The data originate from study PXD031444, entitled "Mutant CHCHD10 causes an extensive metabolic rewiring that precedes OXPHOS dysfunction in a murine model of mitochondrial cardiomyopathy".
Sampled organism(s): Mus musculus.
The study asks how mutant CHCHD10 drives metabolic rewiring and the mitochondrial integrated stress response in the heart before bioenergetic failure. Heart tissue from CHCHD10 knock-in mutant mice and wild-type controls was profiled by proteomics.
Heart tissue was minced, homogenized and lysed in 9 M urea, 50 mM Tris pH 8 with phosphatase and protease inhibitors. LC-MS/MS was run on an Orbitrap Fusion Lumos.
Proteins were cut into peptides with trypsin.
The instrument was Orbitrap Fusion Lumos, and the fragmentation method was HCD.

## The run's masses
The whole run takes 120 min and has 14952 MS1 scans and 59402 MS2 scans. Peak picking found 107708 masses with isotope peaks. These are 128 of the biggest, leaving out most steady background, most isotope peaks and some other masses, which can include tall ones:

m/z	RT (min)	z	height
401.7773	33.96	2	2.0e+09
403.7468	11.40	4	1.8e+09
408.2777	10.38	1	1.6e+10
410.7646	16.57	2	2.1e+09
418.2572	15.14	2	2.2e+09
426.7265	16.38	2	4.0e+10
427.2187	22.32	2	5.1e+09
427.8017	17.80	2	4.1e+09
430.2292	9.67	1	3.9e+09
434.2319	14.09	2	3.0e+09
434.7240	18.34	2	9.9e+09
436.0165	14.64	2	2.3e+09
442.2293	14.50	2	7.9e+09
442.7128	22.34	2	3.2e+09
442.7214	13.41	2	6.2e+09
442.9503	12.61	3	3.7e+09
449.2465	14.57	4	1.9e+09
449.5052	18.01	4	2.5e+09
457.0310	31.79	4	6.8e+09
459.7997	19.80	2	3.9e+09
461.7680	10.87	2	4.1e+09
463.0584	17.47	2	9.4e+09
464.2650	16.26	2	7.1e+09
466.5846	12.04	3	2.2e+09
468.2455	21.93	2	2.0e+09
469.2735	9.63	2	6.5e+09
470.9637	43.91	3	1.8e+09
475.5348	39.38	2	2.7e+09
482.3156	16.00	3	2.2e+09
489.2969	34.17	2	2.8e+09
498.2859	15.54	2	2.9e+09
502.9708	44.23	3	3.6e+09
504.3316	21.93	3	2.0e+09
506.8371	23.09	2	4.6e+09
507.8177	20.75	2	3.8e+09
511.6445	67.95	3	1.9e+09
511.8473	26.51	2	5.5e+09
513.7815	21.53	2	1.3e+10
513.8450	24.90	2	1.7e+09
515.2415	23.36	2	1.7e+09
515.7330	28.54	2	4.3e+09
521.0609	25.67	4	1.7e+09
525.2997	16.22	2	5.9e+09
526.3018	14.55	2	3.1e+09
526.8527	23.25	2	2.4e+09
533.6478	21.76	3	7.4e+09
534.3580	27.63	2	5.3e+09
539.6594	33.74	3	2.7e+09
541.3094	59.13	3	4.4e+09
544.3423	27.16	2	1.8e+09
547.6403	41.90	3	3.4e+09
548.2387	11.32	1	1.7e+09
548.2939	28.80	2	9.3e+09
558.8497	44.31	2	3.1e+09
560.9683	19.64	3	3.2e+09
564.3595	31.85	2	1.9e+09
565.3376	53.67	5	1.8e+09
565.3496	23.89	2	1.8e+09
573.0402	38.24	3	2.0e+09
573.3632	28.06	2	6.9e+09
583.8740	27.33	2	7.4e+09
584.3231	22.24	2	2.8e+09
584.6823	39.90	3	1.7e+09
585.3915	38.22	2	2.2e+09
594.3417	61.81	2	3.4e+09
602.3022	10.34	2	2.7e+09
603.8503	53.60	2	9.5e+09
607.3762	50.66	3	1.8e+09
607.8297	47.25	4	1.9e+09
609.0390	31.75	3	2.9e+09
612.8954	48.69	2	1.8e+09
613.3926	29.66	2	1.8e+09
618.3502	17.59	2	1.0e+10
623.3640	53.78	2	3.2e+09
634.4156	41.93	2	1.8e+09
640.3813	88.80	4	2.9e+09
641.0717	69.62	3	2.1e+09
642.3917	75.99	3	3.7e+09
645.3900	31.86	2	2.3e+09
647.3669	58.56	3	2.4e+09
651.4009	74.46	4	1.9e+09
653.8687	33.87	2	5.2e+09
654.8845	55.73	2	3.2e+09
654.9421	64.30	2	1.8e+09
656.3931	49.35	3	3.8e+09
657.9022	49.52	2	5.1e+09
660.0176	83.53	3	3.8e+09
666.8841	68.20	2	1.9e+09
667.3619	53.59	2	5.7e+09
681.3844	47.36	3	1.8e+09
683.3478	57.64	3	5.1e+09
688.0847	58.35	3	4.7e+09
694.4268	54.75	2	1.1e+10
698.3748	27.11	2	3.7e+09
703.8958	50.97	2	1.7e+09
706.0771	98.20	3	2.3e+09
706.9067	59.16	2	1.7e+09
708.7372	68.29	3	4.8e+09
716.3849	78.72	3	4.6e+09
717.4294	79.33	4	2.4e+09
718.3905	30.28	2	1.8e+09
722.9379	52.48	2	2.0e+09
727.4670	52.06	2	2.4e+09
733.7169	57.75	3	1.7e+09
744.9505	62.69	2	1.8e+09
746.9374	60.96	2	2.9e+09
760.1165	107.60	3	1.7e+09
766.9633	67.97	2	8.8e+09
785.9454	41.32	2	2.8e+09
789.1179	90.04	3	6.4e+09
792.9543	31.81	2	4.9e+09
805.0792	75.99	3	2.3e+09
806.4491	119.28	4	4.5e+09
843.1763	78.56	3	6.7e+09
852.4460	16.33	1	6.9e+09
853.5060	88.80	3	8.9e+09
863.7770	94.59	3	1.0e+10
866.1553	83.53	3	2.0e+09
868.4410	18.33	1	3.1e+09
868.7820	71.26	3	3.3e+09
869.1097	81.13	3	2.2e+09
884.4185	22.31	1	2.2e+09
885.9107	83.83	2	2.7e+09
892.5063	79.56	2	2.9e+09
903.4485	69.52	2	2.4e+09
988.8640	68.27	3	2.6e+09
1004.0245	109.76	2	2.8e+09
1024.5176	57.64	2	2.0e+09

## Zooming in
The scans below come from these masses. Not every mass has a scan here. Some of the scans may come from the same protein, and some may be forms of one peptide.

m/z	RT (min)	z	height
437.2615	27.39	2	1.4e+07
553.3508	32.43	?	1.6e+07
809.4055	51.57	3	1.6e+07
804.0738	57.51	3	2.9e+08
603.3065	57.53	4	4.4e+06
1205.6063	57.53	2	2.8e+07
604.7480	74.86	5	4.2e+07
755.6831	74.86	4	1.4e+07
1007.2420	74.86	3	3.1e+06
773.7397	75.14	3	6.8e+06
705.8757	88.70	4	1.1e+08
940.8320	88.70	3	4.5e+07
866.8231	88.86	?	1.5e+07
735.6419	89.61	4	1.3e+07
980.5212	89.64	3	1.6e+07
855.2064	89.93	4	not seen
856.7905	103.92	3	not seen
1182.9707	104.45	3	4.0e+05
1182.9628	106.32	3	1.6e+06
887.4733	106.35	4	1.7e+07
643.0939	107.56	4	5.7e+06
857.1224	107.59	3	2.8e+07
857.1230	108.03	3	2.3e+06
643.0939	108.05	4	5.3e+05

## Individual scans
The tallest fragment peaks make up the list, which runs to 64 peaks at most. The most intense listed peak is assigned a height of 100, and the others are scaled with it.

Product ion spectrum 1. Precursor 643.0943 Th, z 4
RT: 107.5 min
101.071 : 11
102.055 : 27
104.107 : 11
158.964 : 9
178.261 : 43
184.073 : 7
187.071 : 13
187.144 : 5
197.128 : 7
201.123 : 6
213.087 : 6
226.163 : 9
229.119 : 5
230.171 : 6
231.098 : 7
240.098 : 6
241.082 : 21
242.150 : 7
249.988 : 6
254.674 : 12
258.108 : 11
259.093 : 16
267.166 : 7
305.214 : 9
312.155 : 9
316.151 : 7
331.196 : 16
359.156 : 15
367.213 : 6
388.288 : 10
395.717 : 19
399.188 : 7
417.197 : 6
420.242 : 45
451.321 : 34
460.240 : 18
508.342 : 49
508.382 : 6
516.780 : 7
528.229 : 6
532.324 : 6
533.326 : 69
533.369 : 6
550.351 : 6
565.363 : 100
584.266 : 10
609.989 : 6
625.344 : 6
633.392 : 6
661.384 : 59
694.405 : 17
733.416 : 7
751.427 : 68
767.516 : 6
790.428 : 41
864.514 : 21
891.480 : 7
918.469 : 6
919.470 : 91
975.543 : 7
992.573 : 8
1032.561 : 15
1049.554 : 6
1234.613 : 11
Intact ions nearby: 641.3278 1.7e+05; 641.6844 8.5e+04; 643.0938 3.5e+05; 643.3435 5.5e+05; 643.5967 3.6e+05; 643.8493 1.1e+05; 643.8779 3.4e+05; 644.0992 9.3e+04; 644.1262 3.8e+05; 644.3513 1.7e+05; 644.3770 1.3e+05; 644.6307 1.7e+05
Ions assigned: 451.321: y1, 226.163: y1^2+, 508.342: y2, 254.674: y2^2+, 565.363: y3, 694.405: y4, 751.427: y5, 864.514: y6, 992.573: y7, 420.242: b1, 533.326: b2, 661.384: b3, 790.428: b4, 919.470: b5, 1032.561: b6, 1234.613: b8, 733.416: y5-18, 367.213: y5-18^2+, 975.543: y7-17, 633.392: a3, 891.480: a5, 187.071: int GE, 201.123: int IS, 213.087: int TE-18, 229.119: int DL, 231.098: int TE, 240.098: int QE-18, 241.082: int EE-18, 242.150: int LQ, 258.108: int QE, 259.093: int EE, 316.151: int ISD, 359.156: int TEQ, 417.197: int SDLT, 101.071: imm(Q), 102.055: imm(E), 305.214: intact tag
Top candidate: (tmtpro)-N(deam)LQEEISDLTEQLGEGGK(tmtpro) (near certain)

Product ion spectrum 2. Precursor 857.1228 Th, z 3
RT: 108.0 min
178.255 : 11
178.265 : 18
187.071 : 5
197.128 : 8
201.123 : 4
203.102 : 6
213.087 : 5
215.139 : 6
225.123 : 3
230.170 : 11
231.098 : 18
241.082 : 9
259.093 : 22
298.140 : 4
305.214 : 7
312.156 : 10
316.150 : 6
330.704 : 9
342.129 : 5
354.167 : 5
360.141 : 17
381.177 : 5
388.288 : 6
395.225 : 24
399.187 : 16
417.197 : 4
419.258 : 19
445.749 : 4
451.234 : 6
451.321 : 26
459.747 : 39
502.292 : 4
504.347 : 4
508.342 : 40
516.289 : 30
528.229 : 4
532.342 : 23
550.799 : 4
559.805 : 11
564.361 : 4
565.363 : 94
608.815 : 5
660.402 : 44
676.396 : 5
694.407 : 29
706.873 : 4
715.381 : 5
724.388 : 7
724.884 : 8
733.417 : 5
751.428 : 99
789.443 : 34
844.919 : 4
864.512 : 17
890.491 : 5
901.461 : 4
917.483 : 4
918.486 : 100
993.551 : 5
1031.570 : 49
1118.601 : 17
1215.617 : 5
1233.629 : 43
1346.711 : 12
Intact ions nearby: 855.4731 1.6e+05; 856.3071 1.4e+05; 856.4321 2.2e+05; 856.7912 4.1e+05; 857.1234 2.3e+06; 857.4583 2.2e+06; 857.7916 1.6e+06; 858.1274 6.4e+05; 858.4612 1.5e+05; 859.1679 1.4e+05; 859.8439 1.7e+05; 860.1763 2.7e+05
The same neutral mass as scan 1, in a different charge state. A modification may sit on another residue here, which would move the fragments between the two sites. The peaks in common include that scan's y1, y2, y3, y4, y5 and y6.
Ions assigned: 451.321: y1, 508.342: y2, 565.363: y3, 694.407: y4, 751.428: y5, 864.512: y6, 993.551: y7, 419.258: b1, 532.342: b2, 660.402: b3, 789.443: b4, 918.486: b5, 1031.570: b6, 1118.601: b7, 1233.629: b8, 1346.711: b9, 676.396: y4-18, 733.417: y5-18, 901.461: b5-17, 1215.617: b8-18, 504.347: a2, 890.491: a5, 187.071: int GE, 197.128: int LT-18, 201.123: int IS, 203.102: int TE-28, 213.087: int TE-18, 215.139: int LT, 231.098: int TE, 241.082: int EE-18, 259.093: int EE, 298.140: int ISD-18, 316.150: int ISD, 342.129: int TEQ(deam)-18, 360.141: int TEQ(deam), 417.197: int SDLT, 305.214: intact tag
Top candidate: (tmtpro)-NLQEEISDLTEQ(deam)LGEGGK(tmtpro) (very likely)

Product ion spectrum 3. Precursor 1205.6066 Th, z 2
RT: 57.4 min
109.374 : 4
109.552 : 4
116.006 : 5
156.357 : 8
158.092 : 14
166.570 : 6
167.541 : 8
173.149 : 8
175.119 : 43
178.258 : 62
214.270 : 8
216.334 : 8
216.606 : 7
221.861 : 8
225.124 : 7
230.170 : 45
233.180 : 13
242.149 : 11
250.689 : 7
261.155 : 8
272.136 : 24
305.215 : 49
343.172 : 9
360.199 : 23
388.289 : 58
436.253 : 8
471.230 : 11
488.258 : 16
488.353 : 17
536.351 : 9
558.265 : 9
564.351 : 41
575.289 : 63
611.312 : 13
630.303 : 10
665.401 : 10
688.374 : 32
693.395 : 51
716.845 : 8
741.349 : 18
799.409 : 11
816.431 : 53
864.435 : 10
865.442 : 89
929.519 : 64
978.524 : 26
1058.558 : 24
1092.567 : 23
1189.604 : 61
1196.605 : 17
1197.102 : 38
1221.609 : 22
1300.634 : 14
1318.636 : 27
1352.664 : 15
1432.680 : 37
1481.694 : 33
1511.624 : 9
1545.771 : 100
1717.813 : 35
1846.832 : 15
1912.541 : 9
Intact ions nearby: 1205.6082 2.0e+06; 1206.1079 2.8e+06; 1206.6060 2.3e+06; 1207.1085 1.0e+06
Ions assigned: 175.119: y1, 360.199: y3, 488.258: y4, 575.289: y5, 688.374: y6, 816.431: y7, 929.519: y8, 1058.558: y9, 1189.604: y10, 1318.636: y11, 1432.680: y12, 716.845: y12^2+, 1545.771: y13, 1717.813: y15, 564.351: b2, 693.395: b3, 865.442: b5, 978.524: b6, 1092.567: b7, 1221.609: b8, 1352.664: b9, 1481.694: b10, 741.349: b10^2+, 158.092: y1-17, 272.136: y2-17, 343.172: y3-17, 471.230: y4-17, 558.265: y5-17, 799.409: y7-17, 1300.634: y11-18, 536.351: a2, 665.401: a3, 1196.605: prec-18^2+, 1197.102: prec-17^2+, 242.149: int IQ, 305.215: intact tag
Top candidate: K(tmtpro)MEGDLNEMEIQLSQANR (near certain)

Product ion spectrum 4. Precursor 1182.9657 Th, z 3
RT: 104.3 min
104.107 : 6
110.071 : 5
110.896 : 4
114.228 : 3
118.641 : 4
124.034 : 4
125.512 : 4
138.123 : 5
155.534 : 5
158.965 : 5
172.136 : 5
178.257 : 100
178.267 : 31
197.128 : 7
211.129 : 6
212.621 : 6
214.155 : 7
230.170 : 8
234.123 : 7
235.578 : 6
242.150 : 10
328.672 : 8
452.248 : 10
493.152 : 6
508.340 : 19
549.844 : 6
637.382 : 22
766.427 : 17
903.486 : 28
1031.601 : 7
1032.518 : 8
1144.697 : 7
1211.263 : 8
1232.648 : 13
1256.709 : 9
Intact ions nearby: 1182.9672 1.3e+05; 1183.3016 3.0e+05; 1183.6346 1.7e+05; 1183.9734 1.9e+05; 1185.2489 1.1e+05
Ions assigned: 508.340: y2, 637.382: y3, 766.427: y4, 903.486: y5, 452.248: y5^2+, 1032.518: y6, 1232.648: y8, 242.150: b2, 1031.601: b6, 1144.697: b7, 1256.709: b8-17, 214.155: a2, 110.071: imm(H)
Top candidate: QLEVEK(tmtpro)LELQSALEEAEASLEHEEGK(tmtpro) (very likely)

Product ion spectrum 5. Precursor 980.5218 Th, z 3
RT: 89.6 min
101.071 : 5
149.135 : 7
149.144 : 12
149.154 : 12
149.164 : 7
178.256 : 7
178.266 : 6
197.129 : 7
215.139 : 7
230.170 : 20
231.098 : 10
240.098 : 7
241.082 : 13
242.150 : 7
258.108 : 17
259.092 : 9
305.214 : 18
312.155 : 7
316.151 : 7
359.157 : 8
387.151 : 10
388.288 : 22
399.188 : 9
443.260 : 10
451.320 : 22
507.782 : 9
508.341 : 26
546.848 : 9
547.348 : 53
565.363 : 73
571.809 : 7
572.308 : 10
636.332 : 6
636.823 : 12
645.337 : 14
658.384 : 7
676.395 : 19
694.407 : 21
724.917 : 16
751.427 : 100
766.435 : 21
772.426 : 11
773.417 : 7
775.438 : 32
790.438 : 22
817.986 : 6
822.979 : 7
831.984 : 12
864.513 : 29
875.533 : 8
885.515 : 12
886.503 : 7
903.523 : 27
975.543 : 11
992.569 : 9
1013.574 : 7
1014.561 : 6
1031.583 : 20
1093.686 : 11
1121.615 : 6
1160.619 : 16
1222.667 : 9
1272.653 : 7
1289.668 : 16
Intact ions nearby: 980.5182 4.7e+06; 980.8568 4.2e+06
Relative to scan 1, this peptide measures about 370.20 Da heavier. The peaks in common include scan 1's y1, y2, y3, y4, y5, y6 and y7. Moved by the same mass: scan 1's b1 to 790.438 (b4 here), b2 to 903.523 (b5 here), b3 to 1031.583 (b6 here), b4 to 1160.619 (b7 here), b5 to 1289.668 (b8 here).
Ions assigned: 451.320: y1, 508.341: y2, 565.363: y3, 694.407: y4, 751.427: y5, 864.513: y6, 992.569: y7, 1121.615: y8, 1222.667: y9, 676.395: b3, 790.438: b4, 903.523: b5, 1031.583: b6, 1160.619: b7, 1289.668: b8, 645.337: b8^2+, 975.543: y7-17, 658.384: b3-18, 772.426: b4-18, 773.417: b4-17, 885.515: b5-18, 886.503: b5-17, 443.260: b5-18^2+, 1013.574: b6-18, 1014.561: b6-17, 507.782: b6-17^2+, 571.809: b7-18^2+, 572.308: b7-17^2+, 636.332: b8-18^2+, 636.823: b8-17^2+, 875.533: a5, 197.129: int LT-18, 215.139: int LT, 231.098: int TE, 240.098: int QE-18, 241.082: int EE-18, 242.150: int LQ, 258.108: int QE, 259.092: int EE, 316.151: int ISD, 359.157: int TEQ, 387.151: int QEE, 101.071: imm(Q), 305.214: intact tag
Top candidate: ENK(tmtpro)NLQEEISDLTEQLGEGGK(tmtpro) (near certain)

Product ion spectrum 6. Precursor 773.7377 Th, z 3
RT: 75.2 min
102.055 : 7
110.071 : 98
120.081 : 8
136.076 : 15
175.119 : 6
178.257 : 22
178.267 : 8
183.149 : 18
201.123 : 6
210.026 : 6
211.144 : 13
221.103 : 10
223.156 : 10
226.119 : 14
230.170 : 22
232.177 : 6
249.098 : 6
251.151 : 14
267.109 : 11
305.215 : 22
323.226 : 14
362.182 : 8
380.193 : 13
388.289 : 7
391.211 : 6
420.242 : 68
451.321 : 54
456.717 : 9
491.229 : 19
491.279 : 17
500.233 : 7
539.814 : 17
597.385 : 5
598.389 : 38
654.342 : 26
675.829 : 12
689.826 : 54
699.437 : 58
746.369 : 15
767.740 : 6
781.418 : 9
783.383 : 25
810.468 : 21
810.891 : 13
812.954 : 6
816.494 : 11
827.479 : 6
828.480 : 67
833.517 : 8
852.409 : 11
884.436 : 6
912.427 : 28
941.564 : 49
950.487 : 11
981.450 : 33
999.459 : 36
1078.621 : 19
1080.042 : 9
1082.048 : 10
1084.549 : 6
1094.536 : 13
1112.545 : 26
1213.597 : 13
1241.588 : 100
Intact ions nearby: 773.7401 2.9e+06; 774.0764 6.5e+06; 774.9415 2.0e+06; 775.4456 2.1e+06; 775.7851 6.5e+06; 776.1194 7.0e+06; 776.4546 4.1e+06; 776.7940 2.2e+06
Ions assigned: 451.321: y1, 598.389: y2, 699.437: y3, 828.480: y4, 941.564: y5, 1078.621: y6, 539.814: y6^2+, 950.487: y13^2+, 420.242: b1, 491.279: b2, 654.342: b3, 783.383: b4, 912.427: b5, 999.459: b6, 1112.545: b7, 1241.588: b8, 689.826: b9^2+, 746.369: b10^2+, 810.891: b11^2+, 810.468: y4-18, 981.450: b6-18, 1094.536: b7-18, 852.409: b12-18^2+, 884.436: a5, 1084.549: a7, 1213.597: a8, 767.740: prec-18^3+, 201.123: int SL, 223.156: int HL-28, 249.098: int EH-18, 251.151: int HL, 267.109: int EH, 362.182: int LEH-18, 380.193: int LEH, 102.055: imm(E), 110.071: imm(H), 120.081: imm(F), 136.076: imm(Y), 305.215: intact tag
Top candidate: (tmtpro)-N(deam)AYEESLEHLETFK(tmtpro) (near certain)

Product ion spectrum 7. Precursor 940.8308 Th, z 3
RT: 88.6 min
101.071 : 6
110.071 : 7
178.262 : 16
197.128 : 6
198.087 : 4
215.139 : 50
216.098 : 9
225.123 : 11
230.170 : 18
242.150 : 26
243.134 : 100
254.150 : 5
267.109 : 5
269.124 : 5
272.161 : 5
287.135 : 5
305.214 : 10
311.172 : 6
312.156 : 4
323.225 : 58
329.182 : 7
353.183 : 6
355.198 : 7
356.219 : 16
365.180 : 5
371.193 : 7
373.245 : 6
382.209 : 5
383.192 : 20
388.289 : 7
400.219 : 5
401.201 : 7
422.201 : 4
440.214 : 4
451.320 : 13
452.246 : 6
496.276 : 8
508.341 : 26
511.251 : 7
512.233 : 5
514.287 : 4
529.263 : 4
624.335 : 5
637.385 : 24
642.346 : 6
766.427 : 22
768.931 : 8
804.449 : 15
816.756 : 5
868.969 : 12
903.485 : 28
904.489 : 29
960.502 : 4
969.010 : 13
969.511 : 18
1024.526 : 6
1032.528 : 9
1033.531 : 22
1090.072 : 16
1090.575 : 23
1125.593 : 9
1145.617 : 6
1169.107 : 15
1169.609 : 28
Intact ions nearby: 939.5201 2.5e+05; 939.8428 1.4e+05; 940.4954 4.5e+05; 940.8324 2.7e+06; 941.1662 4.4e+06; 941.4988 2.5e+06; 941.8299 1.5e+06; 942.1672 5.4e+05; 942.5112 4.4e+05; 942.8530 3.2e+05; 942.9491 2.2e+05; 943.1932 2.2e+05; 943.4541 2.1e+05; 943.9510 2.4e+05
Compared with scan 4, this peptide measures about 726.40 Da lighter. Recurring here: scan 4's y2, y3, y4, y5, y5^2+ and y6.
Ions assigned: 451.320: y1, 508.341: y2, 637.385: y3, 766.427: y4, 903.485: y5, 452.246: y5^2+, 1032.528: y6, 1145.617: y7, 101.071: imm(Q), 110.071: imm(H), 305.214: intact tag, 904.489: y5 iso1
Top candidate: (tmtpro)-LELQSALEEAEASLEHEEGK(tmtpro) (very likely)

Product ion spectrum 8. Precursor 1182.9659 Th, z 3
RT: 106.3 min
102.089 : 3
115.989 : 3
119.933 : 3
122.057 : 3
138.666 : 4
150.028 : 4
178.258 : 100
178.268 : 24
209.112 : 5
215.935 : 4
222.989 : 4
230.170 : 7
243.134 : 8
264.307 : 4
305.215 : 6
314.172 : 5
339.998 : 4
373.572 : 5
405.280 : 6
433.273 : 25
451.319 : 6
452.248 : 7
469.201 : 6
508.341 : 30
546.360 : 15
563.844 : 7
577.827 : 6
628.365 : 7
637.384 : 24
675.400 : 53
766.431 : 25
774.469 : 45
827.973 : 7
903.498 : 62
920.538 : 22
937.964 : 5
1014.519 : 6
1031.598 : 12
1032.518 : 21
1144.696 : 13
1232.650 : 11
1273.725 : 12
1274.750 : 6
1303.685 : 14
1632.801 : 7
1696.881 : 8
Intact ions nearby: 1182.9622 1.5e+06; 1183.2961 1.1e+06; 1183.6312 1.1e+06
Same precursor as scan 4, but 2 min later. Recurring here: scan 4's b7, y2, y3, y4, y5, y5^2+, y6 and y8.
Ions assigned: 451.319: y1, 508.341: y2, 637.384: y3, 766.431: y4, 903.498: y5, 452.248: y5^2+, 1032.518: y6, 1232.650: y8, 1303.685: y9, 1632.801: y12, 937.964: y14^2+, 1031.598: b6, 1144.696: b7, 1273.725: b8, 1014.519: y6-18, 563.844: b7-18^2+, 628.365: b8-18^2+, 827.973: b12-18^2+, 243.134: int LE, 314.172: int ALE, 305.215: intact tag
Top candidate: QLEVEK(tmtpro)LELQSALEEAEASLEHEEGK(tmtpro) (near certain)

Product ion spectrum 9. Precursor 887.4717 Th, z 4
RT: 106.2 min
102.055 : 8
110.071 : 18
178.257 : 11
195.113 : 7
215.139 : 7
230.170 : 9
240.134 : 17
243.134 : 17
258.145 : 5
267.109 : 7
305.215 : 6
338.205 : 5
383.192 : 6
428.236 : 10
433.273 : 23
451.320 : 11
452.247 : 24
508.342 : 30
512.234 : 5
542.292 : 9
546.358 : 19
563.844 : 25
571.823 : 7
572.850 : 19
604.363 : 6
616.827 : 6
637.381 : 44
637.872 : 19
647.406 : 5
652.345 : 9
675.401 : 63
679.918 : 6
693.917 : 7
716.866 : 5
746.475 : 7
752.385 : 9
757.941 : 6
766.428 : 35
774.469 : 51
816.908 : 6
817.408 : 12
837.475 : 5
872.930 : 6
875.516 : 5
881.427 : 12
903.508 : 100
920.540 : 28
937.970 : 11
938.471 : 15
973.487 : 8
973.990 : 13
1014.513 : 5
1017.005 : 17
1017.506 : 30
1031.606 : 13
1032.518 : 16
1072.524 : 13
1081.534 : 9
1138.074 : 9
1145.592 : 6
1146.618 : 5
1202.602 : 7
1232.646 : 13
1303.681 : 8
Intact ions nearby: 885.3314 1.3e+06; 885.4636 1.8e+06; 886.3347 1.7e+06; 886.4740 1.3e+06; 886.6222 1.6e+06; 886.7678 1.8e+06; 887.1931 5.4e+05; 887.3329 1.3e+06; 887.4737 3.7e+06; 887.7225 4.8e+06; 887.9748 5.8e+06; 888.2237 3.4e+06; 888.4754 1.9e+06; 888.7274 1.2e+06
Same neutral mass as scan 4, at another charge, but 2 min later. Shared peaks include scan 4's b6, y2, y3, y4, y5^2+ and y8.
Ions assigned: 451.320: y1, 508.342: y2, 637.381: y3, 766.428: y4, 452.247: y5^2+, 1232.646: y8, 616.827: y8^2+, 1303.681: y9, 652.345: y9^2+, 716.866: y10^2+, 752.385: y11^2+, 816.908: y12^2+, 881.427: y13^2+, 937.970: y14^2+, 973.487: y15^2+, 1017.005: y16^2+, 1031.606: b6, 572.850: b7^2+, 693.917: b9^2+, 757.941: b10^2+, 1014.513: y6-18, 1072.524: y17-17^2+, 563.844: b7-18^2+, 102.055: imm(E), 110.071: imm(H), 305.215: intact tag, 938.471: y14^2+ iso1, 973.990: y15^2+ iso1, 1017.506: y16^2+ iso1
Top candidate: QLEVEK(tmtpro)LELQSALEEAEASLEHEEGK(tmtpro) (near certain)

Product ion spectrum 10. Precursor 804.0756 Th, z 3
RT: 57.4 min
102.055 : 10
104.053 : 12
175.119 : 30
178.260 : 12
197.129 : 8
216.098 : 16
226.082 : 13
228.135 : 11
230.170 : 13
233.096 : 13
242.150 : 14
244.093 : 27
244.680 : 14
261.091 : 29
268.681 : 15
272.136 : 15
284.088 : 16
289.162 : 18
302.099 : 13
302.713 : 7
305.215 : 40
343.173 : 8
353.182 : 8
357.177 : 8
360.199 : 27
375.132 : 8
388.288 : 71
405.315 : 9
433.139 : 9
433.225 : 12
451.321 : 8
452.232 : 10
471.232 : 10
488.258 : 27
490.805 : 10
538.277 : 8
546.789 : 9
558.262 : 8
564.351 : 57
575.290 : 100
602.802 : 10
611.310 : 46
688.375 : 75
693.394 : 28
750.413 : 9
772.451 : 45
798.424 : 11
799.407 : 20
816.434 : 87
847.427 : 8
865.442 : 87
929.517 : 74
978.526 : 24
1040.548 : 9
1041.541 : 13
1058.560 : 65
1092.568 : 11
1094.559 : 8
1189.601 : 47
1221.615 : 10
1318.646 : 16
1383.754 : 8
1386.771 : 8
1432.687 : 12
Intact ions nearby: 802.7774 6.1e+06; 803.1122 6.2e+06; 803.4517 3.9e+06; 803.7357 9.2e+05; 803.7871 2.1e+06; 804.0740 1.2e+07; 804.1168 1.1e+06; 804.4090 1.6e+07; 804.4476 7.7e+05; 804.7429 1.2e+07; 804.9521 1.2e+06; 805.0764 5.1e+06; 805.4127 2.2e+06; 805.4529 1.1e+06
The same neutral mass as scan 3, at another charge and at about the same time. Shared peaks include that scan's y5, y6, y7, y8, y9, y10, y11 and y12.
Ions assigned: 175.119: y1, 289.162: y2, 360.199: y3, 488.258: y4, 575.290: y5, 688.375: y6, 816.434: y7, 929.517: y8, 1058.560: y9, 1189.601: y10, 1318.646: y11, 1432.687: y12, 564.351: b2, 693.394: b3, 750.413: b4, 865.442: b5, 433.225: b5^2+, 978.526: b6, 1092.568: b7, 546.789: b7^2+, 1221.615: b8, 611.310: b8^2+, 272.136: y2-17, 343.173: y3-17, 471.232: y4-17, 558.262: y5-17, 798.424: y7-18, 799.407: y7-17, 1040.548: y9-18, 1041.541: y9-17, 847.427: b5-18, 538.277: b7-17^2+, 602.802: b8-17^2+, 405.315: a1, 216.098: int SQ, 226.082: int NE-18, 228.135: int LN, 233.096: int ME-28, 242.150: int IQ, 244.093: int NE, 261.091: int ME, 284.088: int EGD-18, 302.099: int EGD, 357.177: int LNE, 375.132: int NEM, 433.139: int MEGD, 102.055: imm(E), 104.053: imm(M), 305.215: intact tag
Top candidate: K(tmtpro)MEGDLNEMEIQLSQANR (very likely)

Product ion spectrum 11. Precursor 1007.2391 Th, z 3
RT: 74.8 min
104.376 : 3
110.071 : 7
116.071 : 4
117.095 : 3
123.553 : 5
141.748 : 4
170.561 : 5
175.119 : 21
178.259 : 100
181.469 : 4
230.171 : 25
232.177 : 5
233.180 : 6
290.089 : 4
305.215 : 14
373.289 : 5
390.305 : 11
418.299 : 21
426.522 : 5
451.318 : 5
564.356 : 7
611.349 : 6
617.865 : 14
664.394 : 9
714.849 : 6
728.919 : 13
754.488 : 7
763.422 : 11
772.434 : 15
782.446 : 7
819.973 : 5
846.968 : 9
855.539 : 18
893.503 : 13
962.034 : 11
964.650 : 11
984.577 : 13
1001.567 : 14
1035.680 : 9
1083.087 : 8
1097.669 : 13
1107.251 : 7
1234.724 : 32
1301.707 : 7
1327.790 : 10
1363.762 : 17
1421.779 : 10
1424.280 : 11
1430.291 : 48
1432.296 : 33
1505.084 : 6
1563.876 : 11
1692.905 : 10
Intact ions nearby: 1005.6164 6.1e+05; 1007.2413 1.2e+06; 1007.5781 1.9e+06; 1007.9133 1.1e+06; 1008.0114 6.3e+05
Ions assigned: 175.119: y1, 754.488: y3, 855.539: y4, 984.577: y5, 1097.669: y6, 1234.724: y7, 617.865: y7^2+, 1363.762: y8, 1563.876: y10, 782.446: y10^2+, 1692.905: y11, 846.968: y11^2+, 1301.707: y16^2+, 418.299: b1, 964.650: b3, 1035.680: b4, 1327.790: b6, 664.394: b6^2+, 728.919: b7^2+, 772.434: b8^2+, 893.503: b10^2+, 962.034: b11^2+, 1083.087: b13^2+, 763.422: b8-18^2+, 819.973: b9-18^2+, 390.305: a1, 1001.567: prec-17^3+, 110.071: imm(H), 305.215: intact tag
Top candidate: (tmtpro)-LK(tmtpro)NAYEESLEHLETFK(tmtpro)R (near certain)

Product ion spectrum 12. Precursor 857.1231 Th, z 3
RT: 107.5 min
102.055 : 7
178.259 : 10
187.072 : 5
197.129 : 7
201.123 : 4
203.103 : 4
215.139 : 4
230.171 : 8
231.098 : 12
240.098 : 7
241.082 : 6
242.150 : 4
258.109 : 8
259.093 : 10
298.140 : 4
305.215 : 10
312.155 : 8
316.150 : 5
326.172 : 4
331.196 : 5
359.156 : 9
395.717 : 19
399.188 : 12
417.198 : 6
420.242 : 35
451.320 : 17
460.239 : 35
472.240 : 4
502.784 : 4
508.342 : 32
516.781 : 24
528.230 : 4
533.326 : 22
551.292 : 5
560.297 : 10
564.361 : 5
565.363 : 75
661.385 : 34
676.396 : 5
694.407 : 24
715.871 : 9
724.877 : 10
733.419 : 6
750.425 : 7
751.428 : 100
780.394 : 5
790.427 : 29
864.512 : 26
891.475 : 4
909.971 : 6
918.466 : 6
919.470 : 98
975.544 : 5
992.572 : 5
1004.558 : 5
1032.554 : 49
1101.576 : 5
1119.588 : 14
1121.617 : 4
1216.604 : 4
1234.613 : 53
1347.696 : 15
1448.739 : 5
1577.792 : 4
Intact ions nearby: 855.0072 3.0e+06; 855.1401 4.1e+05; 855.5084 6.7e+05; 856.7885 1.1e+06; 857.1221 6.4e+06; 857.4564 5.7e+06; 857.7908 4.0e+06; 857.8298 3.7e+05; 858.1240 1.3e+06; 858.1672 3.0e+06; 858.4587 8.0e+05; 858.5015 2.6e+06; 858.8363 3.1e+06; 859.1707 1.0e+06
The same neutral mass as scan 1, in a different charge state and at about the same time. Shared peaks include scan 1's b8, y1, y2, y3, y4, y5, y6 and y7.
Ions assigned: 451.320: y1, 508.342: y2, 565.363: y3, 694.407: y4, 751.428: y5, 864.512: y6, 992.572: y7, 1121.617: y8, 420.242: b1, 533.326: b2, 661.385: b3, 790.427: b4, 919.470: b5, 1032.554: b6, 1119.588: b7, 1234.613: b8, 1347.696: b9, 1448.739: b10, 1577.792: b11, 676.396: y4-18, 733.419: y5-18, 975.544: y7-17, 1101.576: b7-18, 1216.604: b8-18, 891.475: a5, 1004.558: a6, 187.072: int GE, 197.129: int LT-18, 201.123: int IS, 203.103: int TE-28, 215.139: int LT, 231.098: int TE, 240.098: int QE-18, 241.082: int EE-18, 242.150: int LQ, 258.109: int QE, 259.093: int EE, 298.140: int ISD-18, 316.150: int ISD, 359.156: int TEQ, 417.198: int SDLT, 472.240: int LTEQ, 102.055: imm(E), 305.215: intact tag
Top candidate: (tmtpro)-N(deam)LQEEISDLTEQLGEGGK(tmtpro) (near certain)

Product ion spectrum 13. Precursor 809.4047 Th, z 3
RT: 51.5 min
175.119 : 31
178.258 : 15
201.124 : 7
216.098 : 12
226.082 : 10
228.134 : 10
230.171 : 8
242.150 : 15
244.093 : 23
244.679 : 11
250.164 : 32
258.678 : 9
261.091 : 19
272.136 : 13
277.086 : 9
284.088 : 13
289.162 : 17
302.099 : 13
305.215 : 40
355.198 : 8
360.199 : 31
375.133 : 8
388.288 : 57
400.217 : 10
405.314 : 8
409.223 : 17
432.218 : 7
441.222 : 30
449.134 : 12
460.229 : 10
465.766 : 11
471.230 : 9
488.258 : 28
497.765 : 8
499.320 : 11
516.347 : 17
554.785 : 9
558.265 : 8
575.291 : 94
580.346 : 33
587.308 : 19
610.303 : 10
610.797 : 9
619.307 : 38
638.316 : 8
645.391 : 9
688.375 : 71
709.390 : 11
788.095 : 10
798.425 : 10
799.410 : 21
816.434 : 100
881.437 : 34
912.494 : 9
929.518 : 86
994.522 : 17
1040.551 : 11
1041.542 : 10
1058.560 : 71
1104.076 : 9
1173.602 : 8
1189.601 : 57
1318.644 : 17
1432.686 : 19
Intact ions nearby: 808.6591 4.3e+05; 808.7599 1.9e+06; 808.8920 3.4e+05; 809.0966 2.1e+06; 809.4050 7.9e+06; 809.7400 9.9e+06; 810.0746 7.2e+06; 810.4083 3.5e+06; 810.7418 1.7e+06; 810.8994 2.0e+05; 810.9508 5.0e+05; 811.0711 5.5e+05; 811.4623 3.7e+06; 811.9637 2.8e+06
Relative to scan 10, the neutral mass is about 15.99 Da heavier. The peaks in common include scan 10's y5, y6, y7, y8, y9, y10, y11 and y12. Moved by the same mass, divided by the ion's charge: that scan's b2 to 580.346, b3 to 709.390, b5 to 881.437, b5^2+ to 441.222, b6 to 994.522.
Ions assigned: 175.119: y1, 289.162: y2, 360.199: y3, 488.258: y4, 575.291: y5, 688.375: y6, 816.434: y7, 929.518: y8, 1058.560: y9, 1189.601: y10, 1318.644: y11, 1432.686: y12, 580.346: b2, 709.390: b3, 355.198: b3^2+, 881.437: b5, 441.222: b5^2+, 994.522: b6, 497.765: b6^2+, 554.785: b7^2+, 619.307: b8^2+, 272.136: y2-17, 471.230: y4-17, 558.265: y5-17, 798.425: y7-18, 799.410: y7-17, 912.494: y8-17, 1040.551: y9-18, 1041.542: y9-17, 516.347: b2-64, 645.391: b3-64, 432.218: b5-18^2+, 1173.602: b8-64, 610.303: b8-18^2+, 610.797: b8-17^2+, 405.314: a1, 201.124: int LS, 216.098: int SQ, 226.082: int NE-18, 228.134: int LN, 242.150: int IQ, 244.093: int NE, 261.091: int EM, 277.086: int M(ox)E, 284.088: int EGD-18, 302.099: int EGD, 375.133: int NEM, 400.217: int LSQA, 449.134: int M(ox)EGD, 305.215: intact tag
Top candidate: K(tmtpro)M(ox)EGDLNEMEIQLSQANR (likely) or (tmtpro)-KM(ox)EGDLNEMEIQLSQANR (long shot)

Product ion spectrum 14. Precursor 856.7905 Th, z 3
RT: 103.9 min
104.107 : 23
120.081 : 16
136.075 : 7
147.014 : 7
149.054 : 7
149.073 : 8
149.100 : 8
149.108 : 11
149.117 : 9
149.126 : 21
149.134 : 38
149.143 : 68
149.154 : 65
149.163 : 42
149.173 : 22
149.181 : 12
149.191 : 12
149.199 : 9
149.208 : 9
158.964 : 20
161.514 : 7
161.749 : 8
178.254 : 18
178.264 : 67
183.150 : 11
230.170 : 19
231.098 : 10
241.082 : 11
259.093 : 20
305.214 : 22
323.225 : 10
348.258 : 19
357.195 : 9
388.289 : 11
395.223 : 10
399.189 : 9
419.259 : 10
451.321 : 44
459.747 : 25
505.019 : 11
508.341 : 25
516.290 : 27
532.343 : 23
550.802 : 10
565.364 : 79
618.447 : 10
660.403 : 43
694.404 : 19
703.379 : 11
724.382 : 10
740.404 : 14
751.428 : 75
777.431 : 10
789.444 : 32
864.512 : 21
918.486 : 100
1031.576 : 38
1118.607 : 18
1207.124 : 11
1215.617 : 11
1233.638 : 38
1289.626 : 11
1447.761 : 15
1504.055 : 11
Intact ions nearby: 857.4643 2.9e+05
Compared with scan 2, this peptide measures about 1.00 Da lighter. The peaks in common include scan 2's b7, b8, y1, y2, y3, y4, y5 and y6.
Ions assigned: 451.321: y1, 508.341: y2, 565.364: y3, 694.404: y4, 751.428: y5, 864.512: y6, 419.259: b1, 532.343: b2, 660.403: b3, 789.444: b4, 918.486: b5, 1031.576: b6, 1118.607: b7, 1233.638: b8, 1447.761: b10, 1215.617: b8-18, 231.098: int TE, 241.082: int EE-18, 259.093: int EE, 305.214: intact tag
Top candidate: (tmtpro)-NLQEEISDLTEQLGEGGK(tmtpro) (near certain)

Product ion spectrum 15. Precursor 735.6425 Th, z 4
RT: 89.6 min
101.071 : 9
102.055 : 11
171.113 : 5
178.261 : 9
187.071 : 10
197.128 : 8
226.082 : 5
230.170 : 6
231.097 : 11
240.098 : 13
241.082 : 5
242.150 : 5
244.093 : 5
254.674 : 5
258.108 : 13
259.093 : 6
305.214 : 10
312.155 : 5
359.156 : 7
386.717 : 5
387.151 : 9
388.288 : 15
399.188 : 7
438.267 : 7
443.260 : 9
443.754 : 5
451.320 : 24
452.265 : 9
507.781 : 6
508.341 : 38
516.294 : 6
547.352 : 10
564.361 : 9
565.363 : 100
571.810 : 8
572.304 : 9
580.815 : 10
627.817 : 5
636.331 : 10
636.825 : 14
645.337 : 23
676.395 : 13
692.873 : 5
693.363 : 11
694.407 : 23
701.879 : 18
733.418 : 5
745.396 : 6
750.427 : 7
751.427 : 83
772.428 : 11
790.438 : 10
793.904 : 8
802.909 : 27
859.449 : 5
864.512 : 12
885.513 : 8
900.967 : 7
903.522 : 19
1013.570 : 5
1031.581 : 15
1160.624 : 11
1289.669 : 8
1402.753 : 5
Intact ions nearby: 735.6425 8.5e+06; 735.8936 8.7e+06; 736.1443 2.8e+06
The same neutral mass as scan 5, in a different charge state and at about the same time. Shared peaks include that scan's b8, b8^2+, y1, y2, y3, y4, y5 and y6.
Ions assigned: 451.320: y1, 508.341: y2, 254.674: y2^2+, 565.363: y3, 694.407: y4, 751.427: y5, 864.512: y6, 244.093: b2, 676.395: b3, 790.438: b4, 903.522: b5, 452.265: b5^2+, 1031.581: b6, 516.294: b6^2+, 1160.624: b7, 580.815: b7^2+, 1289.669: b8, 645.337: b8^2+, 1402.753: b9, 701.879: b9^2+, 745.396: b10^2+, 802.909: b11^2+, 859.449: b12^2+, 547.352: y3-18, 733.418: y5-18, 226.082: b2-18, 772.428: b4-18, 386.717: b4-18^2+, 885.513: b5-18, 443.260: b5-18^2+, 443.754: b5-17^2+, 1013.570: b6-18, 507.781: b6-17^2+, 571.810: b7-18^2+, 572.304: b7-17^2+, 636.331: b8-18^2+, 636.825: b8-17^2+, 692.873: b9-18^2+, 693.363: b9-17^2+, 793.904: b11-18^2+, 900.967: b13-18^2+, 102.055: a1, 171.113: int LG, 187.071: int GE, 231.097: int TE, 240.098: int QE-18, 241.082: int EE-18, 242.150: int LQ, 258.108: int QE, 259.093: int EE, 359.156: int TEQ, 387.151: int QEE, 101.071: imm(Q), 305.214: intact tag
Top candidate: ENK(tmtpro)NLQEEISDLTEQLGEGGK(tmtpro) (near certain)

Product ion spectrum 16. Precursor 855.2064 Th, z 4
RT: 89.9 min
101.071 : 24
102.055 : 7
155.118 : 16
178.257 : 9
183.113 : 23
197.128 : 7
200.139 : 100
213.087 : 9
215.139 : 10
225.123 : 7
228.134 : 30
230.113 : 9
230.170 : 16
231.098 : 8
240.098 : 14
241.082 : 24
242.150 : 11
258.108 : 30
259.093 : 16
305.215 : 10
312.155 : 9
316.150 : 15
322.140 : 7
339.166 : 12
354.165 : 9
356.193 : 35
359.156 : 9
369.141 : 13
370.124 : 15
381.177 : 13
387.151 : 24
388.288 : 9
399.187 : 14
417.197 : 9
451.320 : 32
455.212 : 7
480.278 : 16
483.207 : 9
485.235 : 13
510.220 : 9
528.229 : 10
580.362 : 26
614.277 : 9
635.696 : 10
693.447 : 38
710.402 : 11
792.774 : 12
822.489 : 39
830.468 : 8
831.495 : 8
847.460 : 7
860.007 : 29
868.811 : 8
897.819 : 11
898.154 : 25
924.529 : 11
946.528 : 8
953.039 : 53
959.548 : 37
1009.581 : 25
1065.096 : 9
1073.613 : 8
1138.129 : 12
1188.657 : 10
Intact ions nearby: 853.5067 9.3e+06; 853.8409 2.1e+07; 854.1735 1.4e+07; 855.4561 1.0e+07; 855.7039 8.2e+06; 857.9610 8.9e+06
Ions assigned: 451.320: y1, 580.362: y2, 693.447: y3, 822.489: y4, 959.548: y5, 480.278: y5^2+, 831.495: y9^2+, 860.007: y10^2+, 924.529: y11^2+, 953.039: y12^2+, 635.696: y12^3+, 1009.581: y13^2+, 1073.613: y14^2+, 1138.129: y15^2+, 1188.657: y16^2+, 792.774: y16^3+, 830.468: y17^3+, 868.811: y18^3+, 897.819: y19^3+, 228.134: b2, 356.193: b3, 485.235: b4, 614.277: b5, 1065.096: y14-17^2+, 339.166: b3-17, 200.139: a2, 197.128: int LT-18, 213.087: int TE-18, 215.139: int LT, 230.113: int QE-28, 231.098: int TE, 240.098: int QE-18, 241.082: int EE-18, 242.150: int LQ, 258.108: int QE, 259.093: int EE, 316.150: int ISD, 359.156: int TEQ, 369.141: int QEE-18, 387.151: int QEE, 417.197: int SDLT, 101.071: imm(Q), 102.055: imm(E), 305.215: intact tag, 898.154: y19^3+ iso1
Top candidate: NLQEEISDLTEQLGEGGK(tmtpro)NVHELEK(tmtpro) (near certain)

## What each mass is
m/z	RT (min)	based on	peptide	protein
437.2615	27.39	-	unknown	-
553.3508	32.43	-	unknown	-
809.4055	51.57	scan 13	K(tmtpro)M(ox)EGDLNEMEIQLSQANR (site uncertain)	Myh6
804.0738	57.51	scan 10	K(tmtpro)MEGDLNEMEIQLSQANR	Myh6
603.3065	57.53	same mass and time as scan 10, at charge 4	K(tmtpro)MEGDLNEMEIQLSQANR	Myh6
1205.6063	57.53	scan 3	K(tmtpro)MEGDLNEMEIQLSQANR	Myh6
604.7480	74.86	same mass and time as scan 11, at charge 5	(tmtpro)-LK(tmtpro)NAYEESLEHLETFK(tmtpro)R	Myh6 (or a close relative)
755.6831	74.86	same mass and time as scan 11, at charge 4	(tmtpro)-LK(tmtpro)NAYEESLEHLETFK(tmtpro)R	Myh6 (or a close relative)
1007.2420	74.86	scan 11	(tmtpro)-LK(tmtpro)NAYEESLEHLETFK(tmtpro)R	Myh6 (or a close relative)
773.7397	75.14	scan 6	(tmtpro)-N(deam)AYEESLEHLETFK(tmtpro)	Myh6 (or a close relative)
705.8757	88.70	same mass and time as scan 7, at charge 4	(tmtpro)-LELQSALEEAEASLEHEEGK(tmtpro)	Myh6 (or a close relative)
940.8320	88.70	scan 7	(tmtpro)-LELQSALEEAEASLEHEEGK(tmtpro)	Myh6 (or a close relative)
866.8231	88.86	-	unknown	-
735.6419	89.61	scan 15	ENK(tmtpro)NLQEEISDLTEQLGEGGK(tmtpro)	Myh6
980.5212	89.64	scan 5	ENK(tmtpro)NLQEEISDLTEQLGEGGK(tmtpro)	Myh6
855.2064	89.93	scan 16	NLQEEISDLTEQLGEGGK(tmtpro)NVHELEK(tmtpro)	Myh6
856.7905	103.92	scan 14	(tmtpro)-NLQEEISDLTEQLGEGGK(tmtpro)	Myh6
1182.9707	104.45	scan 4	QLEVEK(tmtpro)LELQSALEEAEASLEHEEGK(tmtpro)	Myh6
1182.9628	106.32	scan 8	QLEVEK(tmtpro)LELQSALEEAEASLEHEEGK(tmtpro)	Myh6
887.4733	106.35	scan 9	QLEVEK(tmtpro)LELQSALEEAEASLEHEEGK(tmtpro)	Myh6
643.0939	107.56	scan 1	(tmtpro)-N(deam)LQEEISDLTEQLGEGGK(tmtpro)	Myh6
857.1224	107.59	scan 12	(tmtpro)-N(deam)LQEEISDLTEQLGEGGK(tmtpro)	Myh6
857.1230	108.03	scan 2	(tmtpro)-NLQEEISDLTEQ(deam)LGEGGK(tmtpro)	Myh6
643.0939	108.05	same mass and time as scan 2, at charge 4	(tmtpro)-NLQEEISDLTEQ(deam)LGEGGK(tmtpro)	Myh6

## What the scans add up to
- Scans 1, 2, 3, 4, 5, 6, 7, 8, 9, 10, 11, 12, 13, 14, 15 and 16: 8 peptides of Myosin-6 (Myh6, Q02566). These scans cover residues 1486-1530, 1534-1559 and 1619-1636 of its 1938 residues. 3 of the peptides could also come from a close relative.